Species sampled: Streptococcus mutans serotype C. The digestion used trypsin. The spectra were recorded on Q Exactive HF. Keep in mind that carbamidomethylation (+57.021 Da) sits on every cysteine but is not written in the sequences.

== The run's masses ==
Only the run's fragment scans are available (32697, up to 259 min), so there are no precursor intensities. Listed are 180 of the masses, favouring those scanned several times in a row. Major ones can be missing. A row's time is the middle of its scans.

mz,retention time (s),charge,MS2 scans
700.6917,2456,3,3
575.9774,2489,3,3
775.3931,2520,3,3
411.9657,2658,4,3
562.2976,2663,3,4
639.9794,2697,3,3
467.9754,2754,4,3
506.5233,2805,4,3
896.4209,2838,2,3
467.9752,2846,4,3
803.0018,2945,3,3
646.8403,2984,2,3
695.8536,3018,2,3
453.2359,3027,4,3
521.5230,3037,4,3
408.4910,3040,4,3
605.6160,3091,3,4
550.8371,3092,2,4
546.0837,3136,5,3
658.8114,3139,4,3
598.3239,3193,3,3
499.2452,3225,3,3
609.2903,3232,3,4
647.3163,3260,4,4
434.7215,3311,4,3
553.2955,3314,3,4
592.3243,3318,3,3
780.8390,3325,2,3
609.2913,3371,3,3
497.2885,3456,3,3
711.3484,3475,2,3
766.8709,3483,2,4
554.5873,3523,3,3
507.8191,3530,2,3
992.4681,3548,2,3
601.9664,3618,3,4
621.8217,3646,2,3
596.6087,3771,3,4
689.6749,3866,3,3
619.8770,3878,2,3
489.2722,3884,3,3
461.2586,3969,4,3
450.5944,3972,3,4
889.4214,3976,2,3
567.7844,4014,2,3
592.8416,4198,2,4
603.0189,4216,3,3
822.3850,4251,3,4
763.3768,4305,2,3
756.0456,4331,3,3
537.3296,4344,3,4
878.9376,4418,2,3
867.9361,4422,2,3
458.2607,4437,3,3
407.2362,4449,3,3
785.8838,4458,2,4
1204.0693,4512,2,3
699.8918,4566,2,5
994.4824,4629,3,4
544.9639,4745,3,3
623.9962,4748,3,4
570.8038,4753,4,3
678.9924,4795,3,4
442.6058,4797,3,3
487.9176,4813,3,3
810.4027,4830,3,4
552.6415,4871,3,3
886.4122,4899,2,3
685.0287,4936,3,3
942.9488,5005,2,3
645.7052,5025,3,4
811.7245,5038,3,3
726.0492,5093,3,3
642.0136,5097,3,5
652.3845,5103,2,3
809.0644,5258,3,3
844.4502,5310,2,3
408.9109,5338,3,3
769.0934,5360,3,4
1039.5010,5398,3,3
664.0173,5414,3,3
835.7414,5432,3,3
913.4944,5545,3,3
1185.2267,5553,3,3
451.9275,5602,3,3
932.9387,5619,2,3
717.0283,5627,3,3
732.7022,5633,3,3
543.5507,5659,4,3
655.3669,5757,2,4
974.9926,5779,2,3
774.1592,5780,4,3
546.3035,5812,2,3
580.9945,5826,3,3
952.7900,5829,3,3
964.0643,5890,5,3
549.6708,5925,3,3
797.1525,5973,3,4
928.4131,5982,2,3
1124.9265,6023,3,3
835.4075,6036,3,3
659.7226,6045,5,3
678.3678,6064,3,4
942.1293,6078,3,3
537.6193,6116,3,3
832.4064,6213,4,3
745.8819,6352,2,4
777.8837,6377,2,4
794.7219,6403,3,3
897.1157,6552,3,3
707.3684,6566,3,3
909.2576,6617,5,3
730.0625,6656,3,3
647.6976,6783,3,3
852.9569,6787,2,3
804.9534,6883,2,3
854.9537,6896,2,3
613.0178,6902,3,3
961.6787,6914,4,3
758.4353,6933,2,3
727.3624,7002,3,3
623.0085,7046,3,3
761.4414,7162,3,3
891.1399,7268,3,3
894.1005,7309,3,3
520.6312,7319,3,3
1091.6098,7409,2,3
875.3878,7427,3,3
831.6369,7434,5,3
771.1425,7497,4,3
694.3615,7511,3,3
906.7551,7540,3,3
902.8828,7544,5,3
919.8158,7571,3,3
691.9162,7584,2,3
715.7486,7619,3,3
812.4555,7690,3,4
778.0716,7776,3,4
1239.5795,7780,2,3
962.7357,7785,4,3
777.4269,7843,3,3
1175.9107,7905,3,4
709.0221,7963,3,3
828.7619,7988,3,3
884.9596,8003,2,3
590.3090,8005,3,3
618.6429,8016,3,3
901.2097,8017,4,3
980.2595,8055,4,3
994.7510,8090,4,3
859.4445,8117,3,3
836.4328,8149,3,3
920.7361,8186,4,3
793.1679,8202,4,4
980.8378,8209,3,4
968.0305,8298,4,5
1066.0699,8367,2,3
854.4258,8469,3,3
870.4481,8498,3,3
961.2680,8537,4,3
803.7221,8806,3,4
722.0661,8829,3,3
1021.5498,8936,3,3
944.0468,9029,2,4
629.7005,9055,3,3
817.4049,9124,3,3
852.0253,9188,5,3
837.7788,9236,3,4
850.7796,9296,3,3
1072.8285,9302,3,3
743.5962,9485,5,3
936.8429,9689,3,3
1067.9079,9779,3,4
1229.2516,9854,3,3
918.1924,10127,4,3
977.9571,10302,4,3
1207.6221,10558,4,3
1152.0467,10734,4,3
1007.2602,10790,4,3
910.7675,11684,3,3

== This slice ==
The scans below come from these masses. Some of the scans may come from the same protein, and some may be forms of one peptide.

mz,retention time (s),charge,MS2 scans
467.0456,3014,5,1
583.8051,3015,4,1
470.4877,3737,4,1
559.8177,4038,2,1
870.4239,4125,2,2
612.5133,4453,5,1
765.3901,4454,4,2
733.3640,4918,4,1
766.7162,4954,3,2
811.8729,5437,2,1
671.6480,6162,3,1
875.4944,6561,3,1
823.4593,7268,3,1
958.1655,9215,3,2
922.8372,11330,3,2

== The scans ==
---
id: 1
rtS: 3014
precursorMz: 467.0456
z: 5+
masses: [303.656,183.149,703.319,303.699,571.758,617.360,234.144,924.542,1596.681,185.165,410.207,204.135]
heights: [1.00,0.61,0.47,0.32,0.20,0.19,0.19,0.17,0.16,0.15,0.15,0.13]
What it could be:
1) FKLVEVPITYHDRPEGSESK, 0.60
Peak identities:
234.14 → y2
617.36 → b5
703.32 → y12++

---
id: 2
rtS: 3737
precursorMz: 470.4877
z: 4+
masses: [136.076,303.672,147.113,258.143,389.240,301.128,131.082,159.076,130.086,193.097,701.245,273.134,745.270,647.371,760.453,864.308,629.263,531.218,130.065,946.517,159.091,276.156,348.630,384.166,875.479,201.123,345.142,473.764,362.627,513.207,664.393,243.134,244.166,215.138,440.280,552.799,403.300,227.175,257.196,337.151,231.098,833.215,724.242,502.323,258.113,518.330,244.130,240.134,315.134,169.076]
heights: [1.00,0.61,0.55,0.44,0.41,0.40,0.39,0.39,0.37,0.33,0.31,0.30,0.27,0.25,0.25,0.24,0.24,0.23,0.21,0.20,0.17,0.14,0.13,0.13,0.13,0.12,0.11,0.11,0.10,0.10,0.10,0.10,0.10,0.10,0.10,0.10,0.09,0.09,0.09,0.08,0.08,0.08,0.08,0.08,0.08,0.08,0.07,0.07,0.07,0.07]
What it could be:
1) NWTEIMSAADIEDKKK, 0.99
Peak identities:
130.09 → y1-NH3
147.11 → y1
159.09 → imm. W
257.20 → y2-H2O
273.13 → a2
301.13 → b2
345.14 → int. SAAD
384.17 → b3-H2O
403.30 → y3
473.76 → y8++
513.21 → b4-H2O
518.33 → y4
531.22 → b4
552.80 → y10++
647.37 → y5
760.45 → y6
875.48 → y7
946.52 → y8

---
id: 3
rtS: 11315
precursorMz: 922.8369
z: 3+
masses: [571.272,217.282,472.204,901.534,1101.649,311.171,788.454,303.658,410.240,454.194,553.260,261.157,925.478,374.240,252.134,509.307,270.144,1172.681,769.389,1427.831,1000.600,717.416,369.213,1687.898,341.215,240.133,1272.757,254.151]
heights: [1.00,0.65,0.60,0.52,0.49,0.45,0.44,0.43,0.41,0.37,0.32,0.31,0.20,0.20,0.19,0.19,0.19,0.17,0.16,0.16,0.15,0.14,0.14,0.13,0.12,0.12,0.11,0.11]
What it could be:
1) SDPTAVPAAAVVMEGVVATVLATEILNK, 0.90
Peak identities:
240.13 → int. PAA
252.13 → int. PTA-H2O
261.16 → y2
270.14 → int. PTA
311.17 → int. PAAA
369.21 → int. PTAV
374.24 → y3
410.24 → int. PAAAV
454.19 → b5-H2O
472.20 → b5
509.31 → int. PAAAVV
553.26 → b6-H2O
571.27 → b6
717.42 → y6
788.45 → y7
901.53 → y8
1000.60 → y9
1101.65 → y10
1172.68 → y11
1427.83 → y14
1687.90 → y16

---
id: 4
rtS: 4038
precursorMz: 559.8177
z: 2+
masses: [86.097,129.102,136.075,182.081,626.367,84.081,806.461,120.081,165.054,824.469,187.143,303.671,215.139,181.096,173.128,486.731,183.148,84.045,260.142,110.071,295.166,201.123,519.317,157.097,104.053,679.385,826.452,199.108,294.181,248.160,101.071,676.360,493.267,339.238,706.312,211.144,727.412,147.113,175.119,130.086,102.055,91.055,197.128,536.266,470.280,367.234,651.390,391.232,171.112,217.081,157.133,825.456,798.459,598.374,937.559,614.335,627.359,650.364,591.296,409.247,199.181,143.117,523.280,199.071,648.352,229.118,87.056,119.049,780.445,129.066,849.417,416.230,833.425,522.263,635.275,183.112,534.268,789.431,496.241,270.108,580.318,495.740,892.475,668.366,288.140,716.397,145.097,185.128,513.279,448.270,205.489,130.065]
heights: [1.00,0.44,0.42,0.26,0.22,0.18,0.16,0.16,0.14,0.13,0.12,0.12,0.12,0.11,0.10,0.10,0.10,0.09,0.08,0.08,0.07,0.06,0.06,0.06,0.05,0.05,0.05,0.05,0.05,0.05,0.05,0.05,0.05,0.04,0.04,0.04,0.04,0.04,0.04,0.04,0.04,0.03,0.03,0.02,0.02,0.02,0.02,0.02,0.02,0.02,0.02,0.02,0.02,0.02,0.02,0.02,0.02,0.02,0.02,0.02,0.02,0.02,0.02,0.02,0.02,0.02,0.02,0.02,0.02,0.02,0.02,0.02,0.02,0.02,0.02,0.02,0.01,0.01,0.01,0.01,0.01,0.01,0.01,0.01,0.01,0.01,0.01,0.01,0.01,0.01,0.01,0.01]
What it could be:
1) GVMKPIPTLY, 0.99
Peak identities:
84.08 → imm. K-NH3
86.10 → imm. L/I
104.05 → imm. M
129.10 → a2
136.08 → imm. Y
157.10 → b2
171.11 → int. PT-CO
181.10 → int. PT-H2O
182.08 → y1
183.15 → int. PI-CO
187.14 → int. TL-CO
197.13 → int. TL-H2O
199.11 → int. PT
211.14 → int. PI
215.14 → int. TL
260.14 → a3
288.14 → b3
295.17 → y2
339.24 → int. KPI
409.25 → int. PIPT
416.23 → b4
470.28 → int. MKPI
493.27 → y4
513.28 → b5
598.37 → a6
626.37 → b6
806.46 → b8-H2O
824.47 → b8
937.56 → b9

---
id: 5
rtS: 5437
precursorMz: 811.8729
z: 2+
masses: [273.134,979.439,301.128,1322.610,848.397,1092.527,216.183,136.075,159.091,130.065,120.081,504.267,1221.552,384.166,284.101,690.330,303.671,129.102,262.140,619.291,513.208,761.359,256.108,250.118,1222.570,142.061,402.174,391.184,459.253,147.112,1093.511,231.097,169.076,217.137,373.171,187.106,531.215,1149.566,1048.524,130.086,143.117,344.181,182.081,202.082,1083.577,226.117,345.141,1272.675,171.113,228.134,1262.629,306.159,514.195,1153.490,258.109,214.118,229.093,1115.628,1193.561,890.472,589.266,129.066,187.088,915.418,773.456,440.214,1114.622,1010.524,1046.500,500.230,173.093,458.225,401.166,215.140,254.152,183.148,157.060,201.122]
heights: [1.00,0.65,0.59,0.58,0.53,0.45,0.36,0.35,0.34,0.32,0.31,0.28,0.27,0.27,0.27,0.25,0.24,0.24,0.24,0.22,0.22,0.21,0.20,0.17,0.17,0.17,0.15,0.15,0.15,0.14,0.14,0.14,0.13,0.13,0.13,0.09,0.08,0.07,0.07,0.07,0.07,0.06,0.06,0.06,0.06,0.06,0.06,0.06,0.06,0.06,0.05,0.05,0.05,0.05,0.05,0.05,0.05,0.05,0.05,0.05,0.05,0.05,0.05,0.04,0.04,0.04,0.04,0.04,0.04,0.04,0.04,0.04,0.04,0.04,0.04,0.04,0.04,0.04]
Compared with scan 2, the neutral mass is about 256.19 Da lighter. The peaks in common include that scan's b2, b4 and y1. Shifted by that mass: scan 2's y4 to 262.14 (y2 here), y5 to 391.18 (y3 here), y6 to 504.27 (y4 here), y7 to 619.29 (y5 here), y8 to 690.33 (y6 here).
What it could be:
1) NWTEIMSAADIEDK, 0.99
Peak identities:
129.10 → y1-H2O
130.09 → y1-NH3
147.11 → y1
159.09 → imm. W
231.10 → int. TE
258.11 → int. AAD
262.14 → y2
273.13 → a2
284.10 → b2-NH3
301.13 → b2
344.18 → int. TEI
345.14 → int. SAAD
373.17 → y3-H2O
384.17 → b3-H2O
391.18 → y3
402.17 → b3
504.27 → y4
513.21 → b4-H2O
514.20 → b4-NH3
531.22 → b4
619.29 → y5
690.33 → y6
761.36 → y7
848.40 → y8
915.42 → b8-H2O
979.44 → y9
1092.53 → y10
1221.55 → y11
1322.61 → y12

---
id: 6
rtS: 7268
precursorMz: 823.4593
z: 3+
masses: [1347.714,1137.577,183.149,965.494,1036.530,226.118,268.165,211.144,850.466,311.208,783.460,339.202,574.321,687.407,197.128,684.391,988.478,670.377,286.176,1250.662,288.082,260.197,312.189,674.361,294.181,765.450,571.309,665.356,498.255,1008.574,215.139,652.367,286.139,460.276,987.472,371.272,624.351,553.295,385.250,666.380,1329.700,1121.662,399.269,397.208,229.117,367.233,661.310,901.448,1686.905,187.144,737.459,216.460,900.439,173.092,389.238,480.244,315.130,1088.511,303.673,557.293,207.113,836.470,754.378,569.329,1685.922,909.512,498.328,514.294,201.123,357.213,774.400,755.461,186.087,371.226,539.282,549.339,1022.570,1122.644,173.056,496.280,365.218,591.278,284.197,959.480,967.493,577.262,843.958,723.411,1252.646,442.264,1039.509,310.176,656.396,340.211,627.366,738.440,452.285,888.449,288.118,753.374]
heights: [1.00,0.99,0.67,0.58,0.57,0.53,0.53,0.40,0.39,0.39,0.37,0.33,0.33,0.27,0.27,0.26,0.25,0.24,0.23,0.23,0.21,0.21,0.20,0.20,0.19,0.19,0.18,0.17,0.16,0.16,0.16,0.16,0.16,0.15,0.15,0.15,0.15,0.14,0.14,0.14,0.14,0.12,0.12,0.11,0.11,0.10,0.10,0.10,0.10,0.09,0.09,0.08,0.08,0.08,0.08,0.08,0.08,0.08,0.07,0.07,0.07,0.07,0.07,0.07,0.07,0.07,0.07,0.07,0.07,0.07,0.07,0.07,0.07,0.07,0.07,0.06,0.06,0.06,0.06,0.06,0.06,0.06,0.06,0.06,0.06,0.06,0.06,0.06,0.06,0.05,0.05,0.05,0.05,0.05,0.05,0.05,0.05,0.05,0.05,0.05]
What it could be:
1) LTAIVEGVPAGLPLTADYINAELK, 0.98
Peak identities:
173.09 → int. TA
183.15 → int. LP-CO
186.09 → int. NA
187.14 → a2
197.13 → b2-H2O
201.12 → int. VE-CO
211.14 → int. LP
215.14 → b2
226.12 → int. PAG
229.12 → int. VE
260.20 → y2
268.17 → b3-H2O
284.20 → int. AIV
286.14 → int. VEG
286.18 → b3
288.12 → int. TAD
294.18 → int. PLT-H2O
312.19 → int. PLT
315.13 → int. NAE
339.20 → int. PAGL
371.23 → y3-H2O
389.24 → y3
442.26 → y4-H2O
460.28 → y4
498.26 → int. PLTAD
498.33 → b5
549.34 → int. PAGLPL
557.29 → y5-NH3
574.32 → y5
627.37 → b6
656.40 → a7
665.36 → y12-H2O++
666.38 → b7-H2O
670.38 → y6-NH3
674.36 → y12++
684.39 → b7
687.41 → y6
755.46 → a8
765.45 → b8-H2O
783.46 → b8
850.47 → y7
965.49 → y8
1008.57 → b11
1036.53 → y9
1121.66 → b12
1137.58 → y10
1250.66 → y11
1329.70 → y12-H2O
1347.71 → y12
1685.92 → y16
Another precursor seems to contribute: DGDLSENSFLDGDISFENLSYK, charge 3, m/z 822.37; its peaks: b2 173.06, b3 288.08, y2 310.18, y3 397.21, y6 753.37, y8 987.47

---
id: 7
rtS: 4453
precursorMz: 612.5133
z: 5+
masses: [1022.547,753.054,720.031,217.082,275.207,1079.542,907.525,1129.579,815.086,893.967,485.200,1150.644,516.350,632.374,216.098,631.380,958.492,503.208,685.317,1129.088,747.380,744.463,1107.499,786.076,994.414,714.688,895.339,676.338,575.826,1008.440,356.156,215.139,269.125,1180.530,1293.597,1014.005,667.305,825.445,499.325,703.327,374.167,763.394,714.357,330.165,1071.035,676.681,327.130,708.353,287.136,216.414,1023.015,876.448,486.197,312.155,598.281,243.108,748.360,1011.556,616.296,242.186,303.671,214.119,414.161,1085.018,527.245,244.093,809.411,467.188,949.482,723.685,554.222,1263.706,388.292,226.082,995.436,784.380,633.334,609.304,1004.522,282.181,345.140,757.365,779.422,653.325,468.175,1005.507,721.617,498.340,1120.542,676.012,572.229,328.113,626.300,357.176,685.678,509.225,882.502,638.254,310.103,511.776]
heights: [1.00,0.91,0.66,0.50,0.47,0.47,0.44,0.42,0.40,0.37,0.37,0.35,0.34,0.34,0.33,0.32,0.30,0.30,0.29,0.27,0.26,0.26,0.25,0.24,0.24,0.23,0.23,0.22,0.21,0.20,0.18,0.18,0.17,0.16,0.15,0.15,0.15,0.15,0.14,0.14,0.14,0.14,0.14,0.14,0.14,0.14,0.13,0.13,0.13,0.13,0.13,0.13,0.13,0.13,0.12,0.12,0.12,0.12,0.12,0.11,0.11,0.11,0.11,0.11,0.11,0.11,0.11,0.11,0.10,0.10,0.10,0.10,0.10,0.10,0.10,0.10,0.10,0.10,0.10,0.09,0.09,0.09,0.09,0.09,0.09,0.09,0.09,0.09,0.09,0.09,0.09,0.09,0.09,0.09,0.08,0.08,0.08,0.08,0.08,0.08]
What it could be:
1) ASQSEISVVNQEHEQEIKDYIDQIKK, 0.99
Peak identities:
214.12 → int. VN
216.10 → int. SQ
217.08 → int. SE
242.19 → int. IK
243.11 → int. NQ
244.09 → int. DQ
269.13 → b3-H2O
275.21 → y2
287.14 → b3
312.16 → int. SEI-H2O
327.13 → int. QSE-H2O
330.17 → int. SEI
345.14 → int. QSE
356.16 → b4-H2O
357.18 → int. IDQ
374.17 → b4
388.29 → y3
485.20 → b5-H2O
498.34 → y4-H2O
499.33 → y4-NH3
503.21 → b5
511.78 → y8++
516.35 → y4
575.83 → y9++
598.28 → b6-H2O
616.30 → b6
631.38 → y5
632.37 → y10++
685.32 → b7-H2O
703.33 → b7
720.03 → y17+++
744.46 → y6
753.05 → y18+++
784.38 → b8-H2O
786.08 → y19+++
815.09 → y20+++
825.45 → y13++
893.97 → y14++
907.53 → y7
949.48 → y15-H2O++
958.49 → y15++
1014.01 → y16-NH3++
1022.55 → y8
1071.04 → y17-NH3++
1079.54 → y17++
1129.09 → y18++
1150.64 → y9

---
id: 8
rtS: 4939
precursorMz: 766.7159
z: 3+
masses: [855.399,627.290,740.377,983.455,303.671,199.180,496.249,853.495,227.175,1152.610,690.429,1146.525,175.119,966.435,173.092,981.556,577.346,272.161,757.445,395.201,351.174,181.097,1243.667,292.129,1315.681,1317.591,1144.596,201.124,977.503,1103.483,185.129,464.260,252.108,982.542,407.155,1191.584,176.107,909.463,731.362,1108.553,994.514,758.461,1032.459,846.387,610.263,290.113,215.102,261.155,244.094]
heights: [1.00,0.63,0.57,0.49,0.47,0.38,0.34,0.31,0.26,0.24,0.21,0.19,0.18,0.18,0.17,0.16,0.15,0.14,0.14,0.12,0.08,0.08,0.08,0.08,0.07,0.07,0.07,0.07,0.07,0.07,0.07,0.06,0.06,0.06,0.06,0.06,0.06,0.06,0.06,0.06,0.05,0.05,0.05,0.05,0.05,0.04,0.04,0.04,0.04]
What it could be:
1) LLVNHLYQGNYQDIMTGYR, 0.99
Peak identities:
175.12 → y1
199.18 → a2
227.18 → b2
244.09 → int. QD
252.11 → int. NH
292.13 → int. YQ
395.20 → y3
407.16 → int. YQD
464.26 → int. LVNH
496.25 → y4
577.35 → b5
610.26 → y5-NH3
627.29 → y5
690.43 → b6
740.38 → y6
853.50 → b7
855.40 → y7
966.44 → y8-NH3
981.56 → b8
983.46 → y8
1146.53 → y9
1152.61 → b10
1315.68 → b11
1317.59 → y11

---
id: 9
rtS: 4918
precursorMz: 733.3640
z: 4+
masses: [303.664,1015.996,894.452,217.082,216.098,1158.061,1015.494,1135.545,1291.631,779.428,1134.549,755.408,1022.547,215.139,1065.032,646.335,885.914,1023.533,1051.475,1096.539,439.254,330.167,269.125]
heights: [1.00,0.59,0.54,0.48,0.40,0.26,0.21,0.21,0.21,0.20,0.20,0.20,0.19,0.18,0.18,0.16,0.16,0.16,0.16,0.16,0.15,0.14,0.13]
Compared with scan 7, the neutral mass is about 128.10 Da lighter. Moved by the same mass, divided by the ion's charge: scan 7's y7 to 779.43 (y6 here), y8 to 894.45 (y7 here), y9 to 1022.55 (y8 here), y18++ to 1065.03 (y17++ here).
What it could be:
1) ASQSEISVVNQEHEQEIKDYIDQIK, 0.90
Peak identities:
269.13 → b3-H2O
330.17 → int. SEI
779.43 → y6
885.91 → y14-NH3++
894.45 → y7
1015.49 → b10
1022.55 → y8
1065.03 → y17++
1158.06 → b20++

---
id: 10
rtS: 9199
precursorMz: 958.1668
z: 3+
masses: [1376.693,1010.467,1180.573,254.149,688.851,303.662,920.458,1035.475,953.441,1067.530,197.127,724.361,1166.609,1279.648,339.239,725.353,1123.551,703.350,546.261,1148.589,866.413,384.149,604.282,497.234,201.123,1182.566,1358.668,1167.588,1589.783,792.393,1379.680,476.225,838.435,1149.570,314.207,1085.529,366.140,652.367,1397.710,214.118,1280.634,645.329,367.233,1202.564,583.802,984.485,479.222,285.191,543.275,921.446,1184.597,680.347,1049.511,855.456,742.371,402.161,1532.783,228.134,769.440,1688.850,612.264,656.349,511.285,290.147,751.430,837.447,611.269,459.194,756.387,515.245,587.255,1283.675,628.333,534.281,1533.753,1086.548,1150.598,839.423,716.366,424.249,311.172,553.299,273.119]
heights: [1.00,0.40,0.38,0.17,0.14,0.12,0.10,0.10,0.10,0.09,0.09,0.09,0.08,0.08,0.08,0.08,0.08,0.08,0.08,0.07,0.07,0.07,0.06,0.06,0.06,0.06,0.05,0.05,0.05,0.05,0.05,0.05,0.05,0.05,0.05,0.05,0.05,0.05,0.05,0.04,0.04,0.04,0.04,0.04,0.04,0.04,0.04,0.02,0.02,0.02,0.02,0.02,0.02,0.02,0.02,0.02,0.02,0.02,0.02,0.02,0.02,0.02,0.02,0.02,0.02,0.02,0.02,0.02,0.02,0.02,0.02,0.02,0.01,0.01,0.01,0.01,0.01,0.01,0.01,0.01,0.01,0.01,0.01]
What it could be:
1) EGNTIGGIIETVVGGVPVGLGSYVQWDR, 0.99
Peak identities:
197.13 → int. VP
214.12 → int. VGG
228.13 → int. VQ
254.15 → int. GVP
273.12 → a3
290.15 → y2
311.17 → int. GGVP
367.23 → int. PVGL
384.15 → b4-H2O
402.16 → b4
459.19 → y3-NH3
476.23 → y3
497.23 → b5-H2O
511.29 → int. PVGLGS
515.25 → b5
587.26 → y4-NH3
604.28 → y4
611.27 → b7-H2O
612.26 → b7-NH3
688.85 → y12++
703.35 → y5
724.36 → b8-H2O
725.35 → b8-NH3
742.37 → b8
837.45 → b9-H2O
838.44 → b9-NH3
855.46 → b9
866.41 → y6
953.44 → y7
1010.47 → y8
1067.53 → b11-H2O
1123.55 → y9
1166.61 → b12-H2O
1167.59 → b12-NH3
1180.57 → y10
1279.65 → y11
1283.68 → b13
1358.67 → y12-H2O
1376.69 → y12
1397.71 → b15
1532.78 → y14
Another precursor seems to contribute: SILLSMGQTVDIIDTNIKEGDVVQIIDGAFVGQEGR, charge 4, m/z 958.50; its peaks: b2 201.12, b3 314.21, y5 546.26, y6 645.33, y7 792.39, y9 920.46

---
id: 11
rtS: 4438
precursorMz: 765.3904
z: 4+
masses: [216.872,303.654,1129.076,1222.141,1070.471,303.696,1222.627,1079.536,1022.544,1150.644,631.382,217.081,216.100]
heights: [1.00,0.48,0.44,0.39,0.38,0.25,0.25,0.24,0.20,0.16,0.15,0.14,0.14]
The same neutral mass as scan 7, at another charge and at about the same time. Recurring here: scan 7's y5, y8, y9, y17++ and y18++.
What it could be:
1) ASQSEISVVNQEHEQEIKDYIDQIKK, 0.60
Peak identities:
631.38 → y5
1022.54 → y8
1079.54 → y17++
1129.08 → y18++
1150.64 → y9
1222.14 → y20++

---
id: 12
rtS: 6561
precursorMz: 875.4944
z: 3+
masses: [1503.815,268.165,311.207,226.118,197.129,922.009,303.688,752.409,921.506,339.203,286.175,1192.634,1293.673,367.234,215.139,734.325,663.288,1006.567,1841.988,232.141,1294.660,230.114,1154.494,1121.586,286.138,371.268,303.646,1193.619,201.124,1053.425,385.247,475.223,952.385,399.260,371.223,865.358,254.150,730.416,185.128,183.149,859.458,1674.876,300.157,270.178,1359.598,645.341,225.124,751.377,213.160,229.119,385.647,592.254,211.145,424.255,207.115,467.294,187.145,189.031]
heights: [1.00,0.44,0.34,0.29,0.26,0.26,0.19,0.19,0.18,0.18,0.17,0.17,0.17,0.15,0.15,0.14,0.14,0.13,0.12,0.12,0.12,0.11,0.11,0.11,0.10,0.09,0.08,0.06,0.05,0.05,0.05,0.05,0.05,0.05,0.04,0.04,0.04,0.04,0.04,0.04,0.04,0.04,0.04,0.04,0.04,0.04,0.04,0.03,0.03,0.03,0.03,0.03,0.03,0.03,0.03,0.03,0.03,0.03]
Against scan 6, this peptide measures about 156.11 Da heavier. Recurring here: scan 6's b2 and b3. Shifted by that mass: scan 6's y5 to 730.42 (y6 here), y7 to 1006.57 (y8 here), y8 to 1121.59 (y9 here), y9 to 1192.63 (y10 here), y10 to 1293.67 (y11 here).
What it could be:
1) LTAIVEGVPAGLPLTADYINAELKR, 0.90
Peak identities:
183.15 → int. LP-CO
185.13 → int. AI
187.15 → a2
197.13 → b2-H2O
201.12 → int. VE-CO
211.15 → int. LP
213.16 → int. IV
215.14 → b2
226.12 → int. PAG
229.12 → int. VE
254.15 → int. GVP
268.17 → b3-H2O
286.14 → int. VEG
286.18 → b3
339.20 → int. PAGL
399.26 → b4
730.42 → y6
752.41 → y13++
921.51 → y17++
922.01 → y17++ isotope
1006.57 → y8
1121.59 → y9
1192.63 → y10
1293.67 → y11
1503.82 → y13
1841.99 → y17

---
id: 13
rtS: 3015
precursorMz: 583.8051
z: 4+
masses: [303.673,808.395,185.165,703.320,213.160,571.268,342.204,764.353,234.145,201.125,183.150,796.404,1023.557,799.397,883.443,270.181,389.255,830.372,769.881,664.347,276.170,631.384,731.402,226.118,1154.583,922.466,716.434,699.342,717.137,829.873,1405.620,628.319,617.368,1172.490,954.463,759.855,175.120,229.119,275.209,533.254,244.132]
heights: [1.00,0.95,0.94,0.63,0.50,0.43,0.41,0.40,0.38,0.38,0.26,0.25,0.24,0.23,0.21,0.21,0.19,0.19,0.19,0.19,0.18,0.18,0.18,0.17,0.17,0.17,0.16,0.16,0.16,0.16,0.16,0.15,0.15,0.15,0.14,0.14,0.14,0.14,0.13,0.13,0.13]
What it could be:
1) FKLVEVPITYHDRPEGSESK at M+1, 0.90
Peak identities:
234.15 → y2
276.17 → b2
342.20 → int. LVE
389.26 → b3
571.27 → y10++
617.37 → b5
703.32 → y12++
716.43 → b6
759.86 → y13++
799.40 → y14-H2O++
808.40 → y14++
1405.62 → y12

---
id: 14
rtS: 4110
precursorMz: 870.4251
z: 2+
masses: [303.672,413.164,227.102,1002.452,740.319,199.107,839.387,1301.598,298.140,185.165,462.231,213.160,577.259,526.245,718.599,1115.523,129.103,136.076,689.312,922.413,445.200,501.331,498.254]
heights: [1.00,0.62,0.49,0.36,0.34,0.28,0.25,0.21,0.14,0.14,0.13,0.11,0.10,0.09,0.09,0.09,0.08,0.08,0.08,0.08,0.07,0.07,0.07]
What it could be:
1) VLPEADIYVYDNNSK, 0.99
Peak identities:
129.10 → y1-H2O
136.08 → imm. Y
185.17 → a2
213.16 → b2
298.14 → int. PEA
413.16 → int. PEAD
445.20 → y4-NH3
462.23 → y4
577.26 → y5
689.31 → int. PEADIY
740.32 → y6
839.39 → y7
1002.45 → y8
1115.52 → y9
1301.60 → y11

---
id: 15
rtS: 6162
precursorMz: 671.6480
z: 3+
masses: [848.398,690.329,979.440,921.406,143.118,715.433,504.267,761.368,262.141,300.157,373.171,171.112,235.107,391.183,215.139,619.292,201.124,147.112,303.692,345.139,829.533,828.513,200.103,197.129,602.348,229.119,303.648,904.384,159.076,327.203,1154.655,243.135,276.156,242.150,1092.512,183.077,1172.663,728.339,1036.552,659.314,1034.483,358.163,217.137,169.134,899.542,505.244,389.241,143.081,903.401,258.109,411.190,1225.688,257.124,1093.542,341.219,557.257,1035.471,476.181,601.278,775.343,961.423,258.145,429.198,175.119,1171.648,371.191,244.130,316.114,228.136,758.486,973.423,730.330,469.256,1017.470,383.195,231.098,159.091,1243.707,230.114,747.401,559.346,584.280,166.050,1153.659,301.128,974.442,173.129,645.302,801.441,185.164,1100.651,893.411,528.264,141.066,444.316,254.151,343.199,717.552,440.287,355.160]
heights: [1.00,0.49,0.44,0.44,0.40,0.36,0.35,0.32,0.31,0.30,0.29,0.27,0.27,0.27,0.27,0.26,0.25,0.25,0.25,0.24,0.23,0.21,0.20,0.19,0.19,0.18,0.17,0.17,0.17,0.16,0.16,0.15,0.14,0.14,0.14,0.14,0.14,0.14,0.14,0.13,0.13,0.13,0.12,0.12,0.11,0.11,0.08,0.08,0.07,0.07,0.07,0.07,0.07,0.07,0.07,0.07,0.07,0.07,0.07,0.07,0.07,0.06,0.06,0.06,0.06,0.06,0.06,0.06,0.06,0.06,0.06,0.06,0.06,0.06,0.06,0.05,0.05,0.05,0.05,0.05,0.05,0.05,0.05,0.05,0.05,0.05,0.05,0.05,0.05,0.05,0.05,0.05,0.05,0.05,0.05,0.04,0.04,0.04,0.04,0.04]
Against scan 5, the neutral mass is about 390.19 Da heavier. The peaks in common include scan 5's y3, y4, y5, y6, y7, y8, y9 and y10. Shifted by that mass: scan 5's b4 to 921.41 (b7 here).
What it could be:
1) DFKNWTEIMSAADIEDK, 0.99
Peak identities:
141.07 → int. SA-H2O
143.08 → int. AA
147.11 → y1
159.08 → int. SA
159.09 → imm. W
201.12 → int. DI-CO
215.14 → int. EI-CO
229.12 → int. DI
230.11 → int. SAA
231.10 → int. TE
235.11 → a2
243.14 → int. EI
244.13 → y2-H2O
258.11 → int. AAD
262.14 → y2
300.16 → int. ADI
301.13 → int. NW
345.14 → int. SAAD
358.16 → int. DIE
371.19 → int. AADI
373.17 → y3-H2O
391.18 → y3
429.20 → int. ADIE
504.27 → y4
505.24 → b4
601.28 → y5-H2O
619.29 → y5
690.33 → y6
761.37 → y7
775.34 → b6-NH3
848.40 → y8
893.41 → a7
903.40 → b7-H2O
904.38 → b7-NH3
921.41 → b7
961.42 → y9-H2O
979.44 → y9
1017.47 → b8-NH3
1034.48 → b8
1092.51 → y10
Another precursor seems to contribute: AVMDTIKDYHPKGDDYTIISIGGMGSDFFR, charge 5, m/z 670.72; its peaks: b2 171.11, y1 175.12, y3 469.26, y4 584.28, y6 728.34, y9 973.42

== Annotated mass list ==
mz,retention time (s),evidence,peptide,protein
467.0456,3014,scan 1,FKLVEVPITYHDRPEGSESK (uncertain),"Uncharacterized protein (Q8KZ89), if the peptide is right"
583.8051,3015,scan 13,FKLVEVPITYHDRPEGSESK at M+1,Uncharacterized protein (Q8KZ89)
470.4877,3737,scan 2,NWTEIMSAADIEDKKK,aroC
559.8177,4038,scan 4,GVMKPIPTLY,aroC
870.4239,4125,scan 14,VLPEADIYVYDNNSK,Uncharacterized protein (Q8KZ89)
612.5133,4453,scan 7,ASQSEISVVNQEHEQEIKDYIDQIKK,aroC
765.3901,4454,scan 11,ASQSEISVVNQEHEQEIKDYIDQIKK (uncertain),"aroC, if the peptide is right"
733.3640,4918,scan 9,ASQSEISVVNQEHEQEIKDYIDQIK,aroC
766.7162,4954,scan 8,LLVNHLYQGNYQDIMTGYR,Uncharacterized protein (Q8KZ89)
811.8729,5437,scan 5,NWTEIMSAADIEDK,aroC
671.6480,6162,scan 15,DFKNWTEIMSAADIEDK,aroC
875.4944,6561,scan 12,LTAIVEGVPAGLPLTADYINAELKR,a variant or close relative of aroC
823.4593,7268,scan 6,LTAIVEGVPAGLPLTADYINAELK,a variant or close relative of aroC
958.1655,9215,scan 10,EGNTIGGIIETVVGGVPVGLGSYVQWDR,aroC
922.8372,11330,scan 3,SDPTAVPAAAVVMEGVVATVLATEILNK,aroC

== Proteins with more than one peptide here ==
- Scans 2, 3, 4, 5, 6, 7, 9, 10, 12 and 15: 10 peptides of Chorismate synthase (aroC, Q8DUW1) or of its close relatives. Scan 11 may belong here too.
- Scans 8, 13 and 14: 3 peptides of Uncharacterized protein (Q8KZ89). These scans cover residues 28-42, 137-155 and 187-206 of its 312 residues. Scan 1 may belong here too.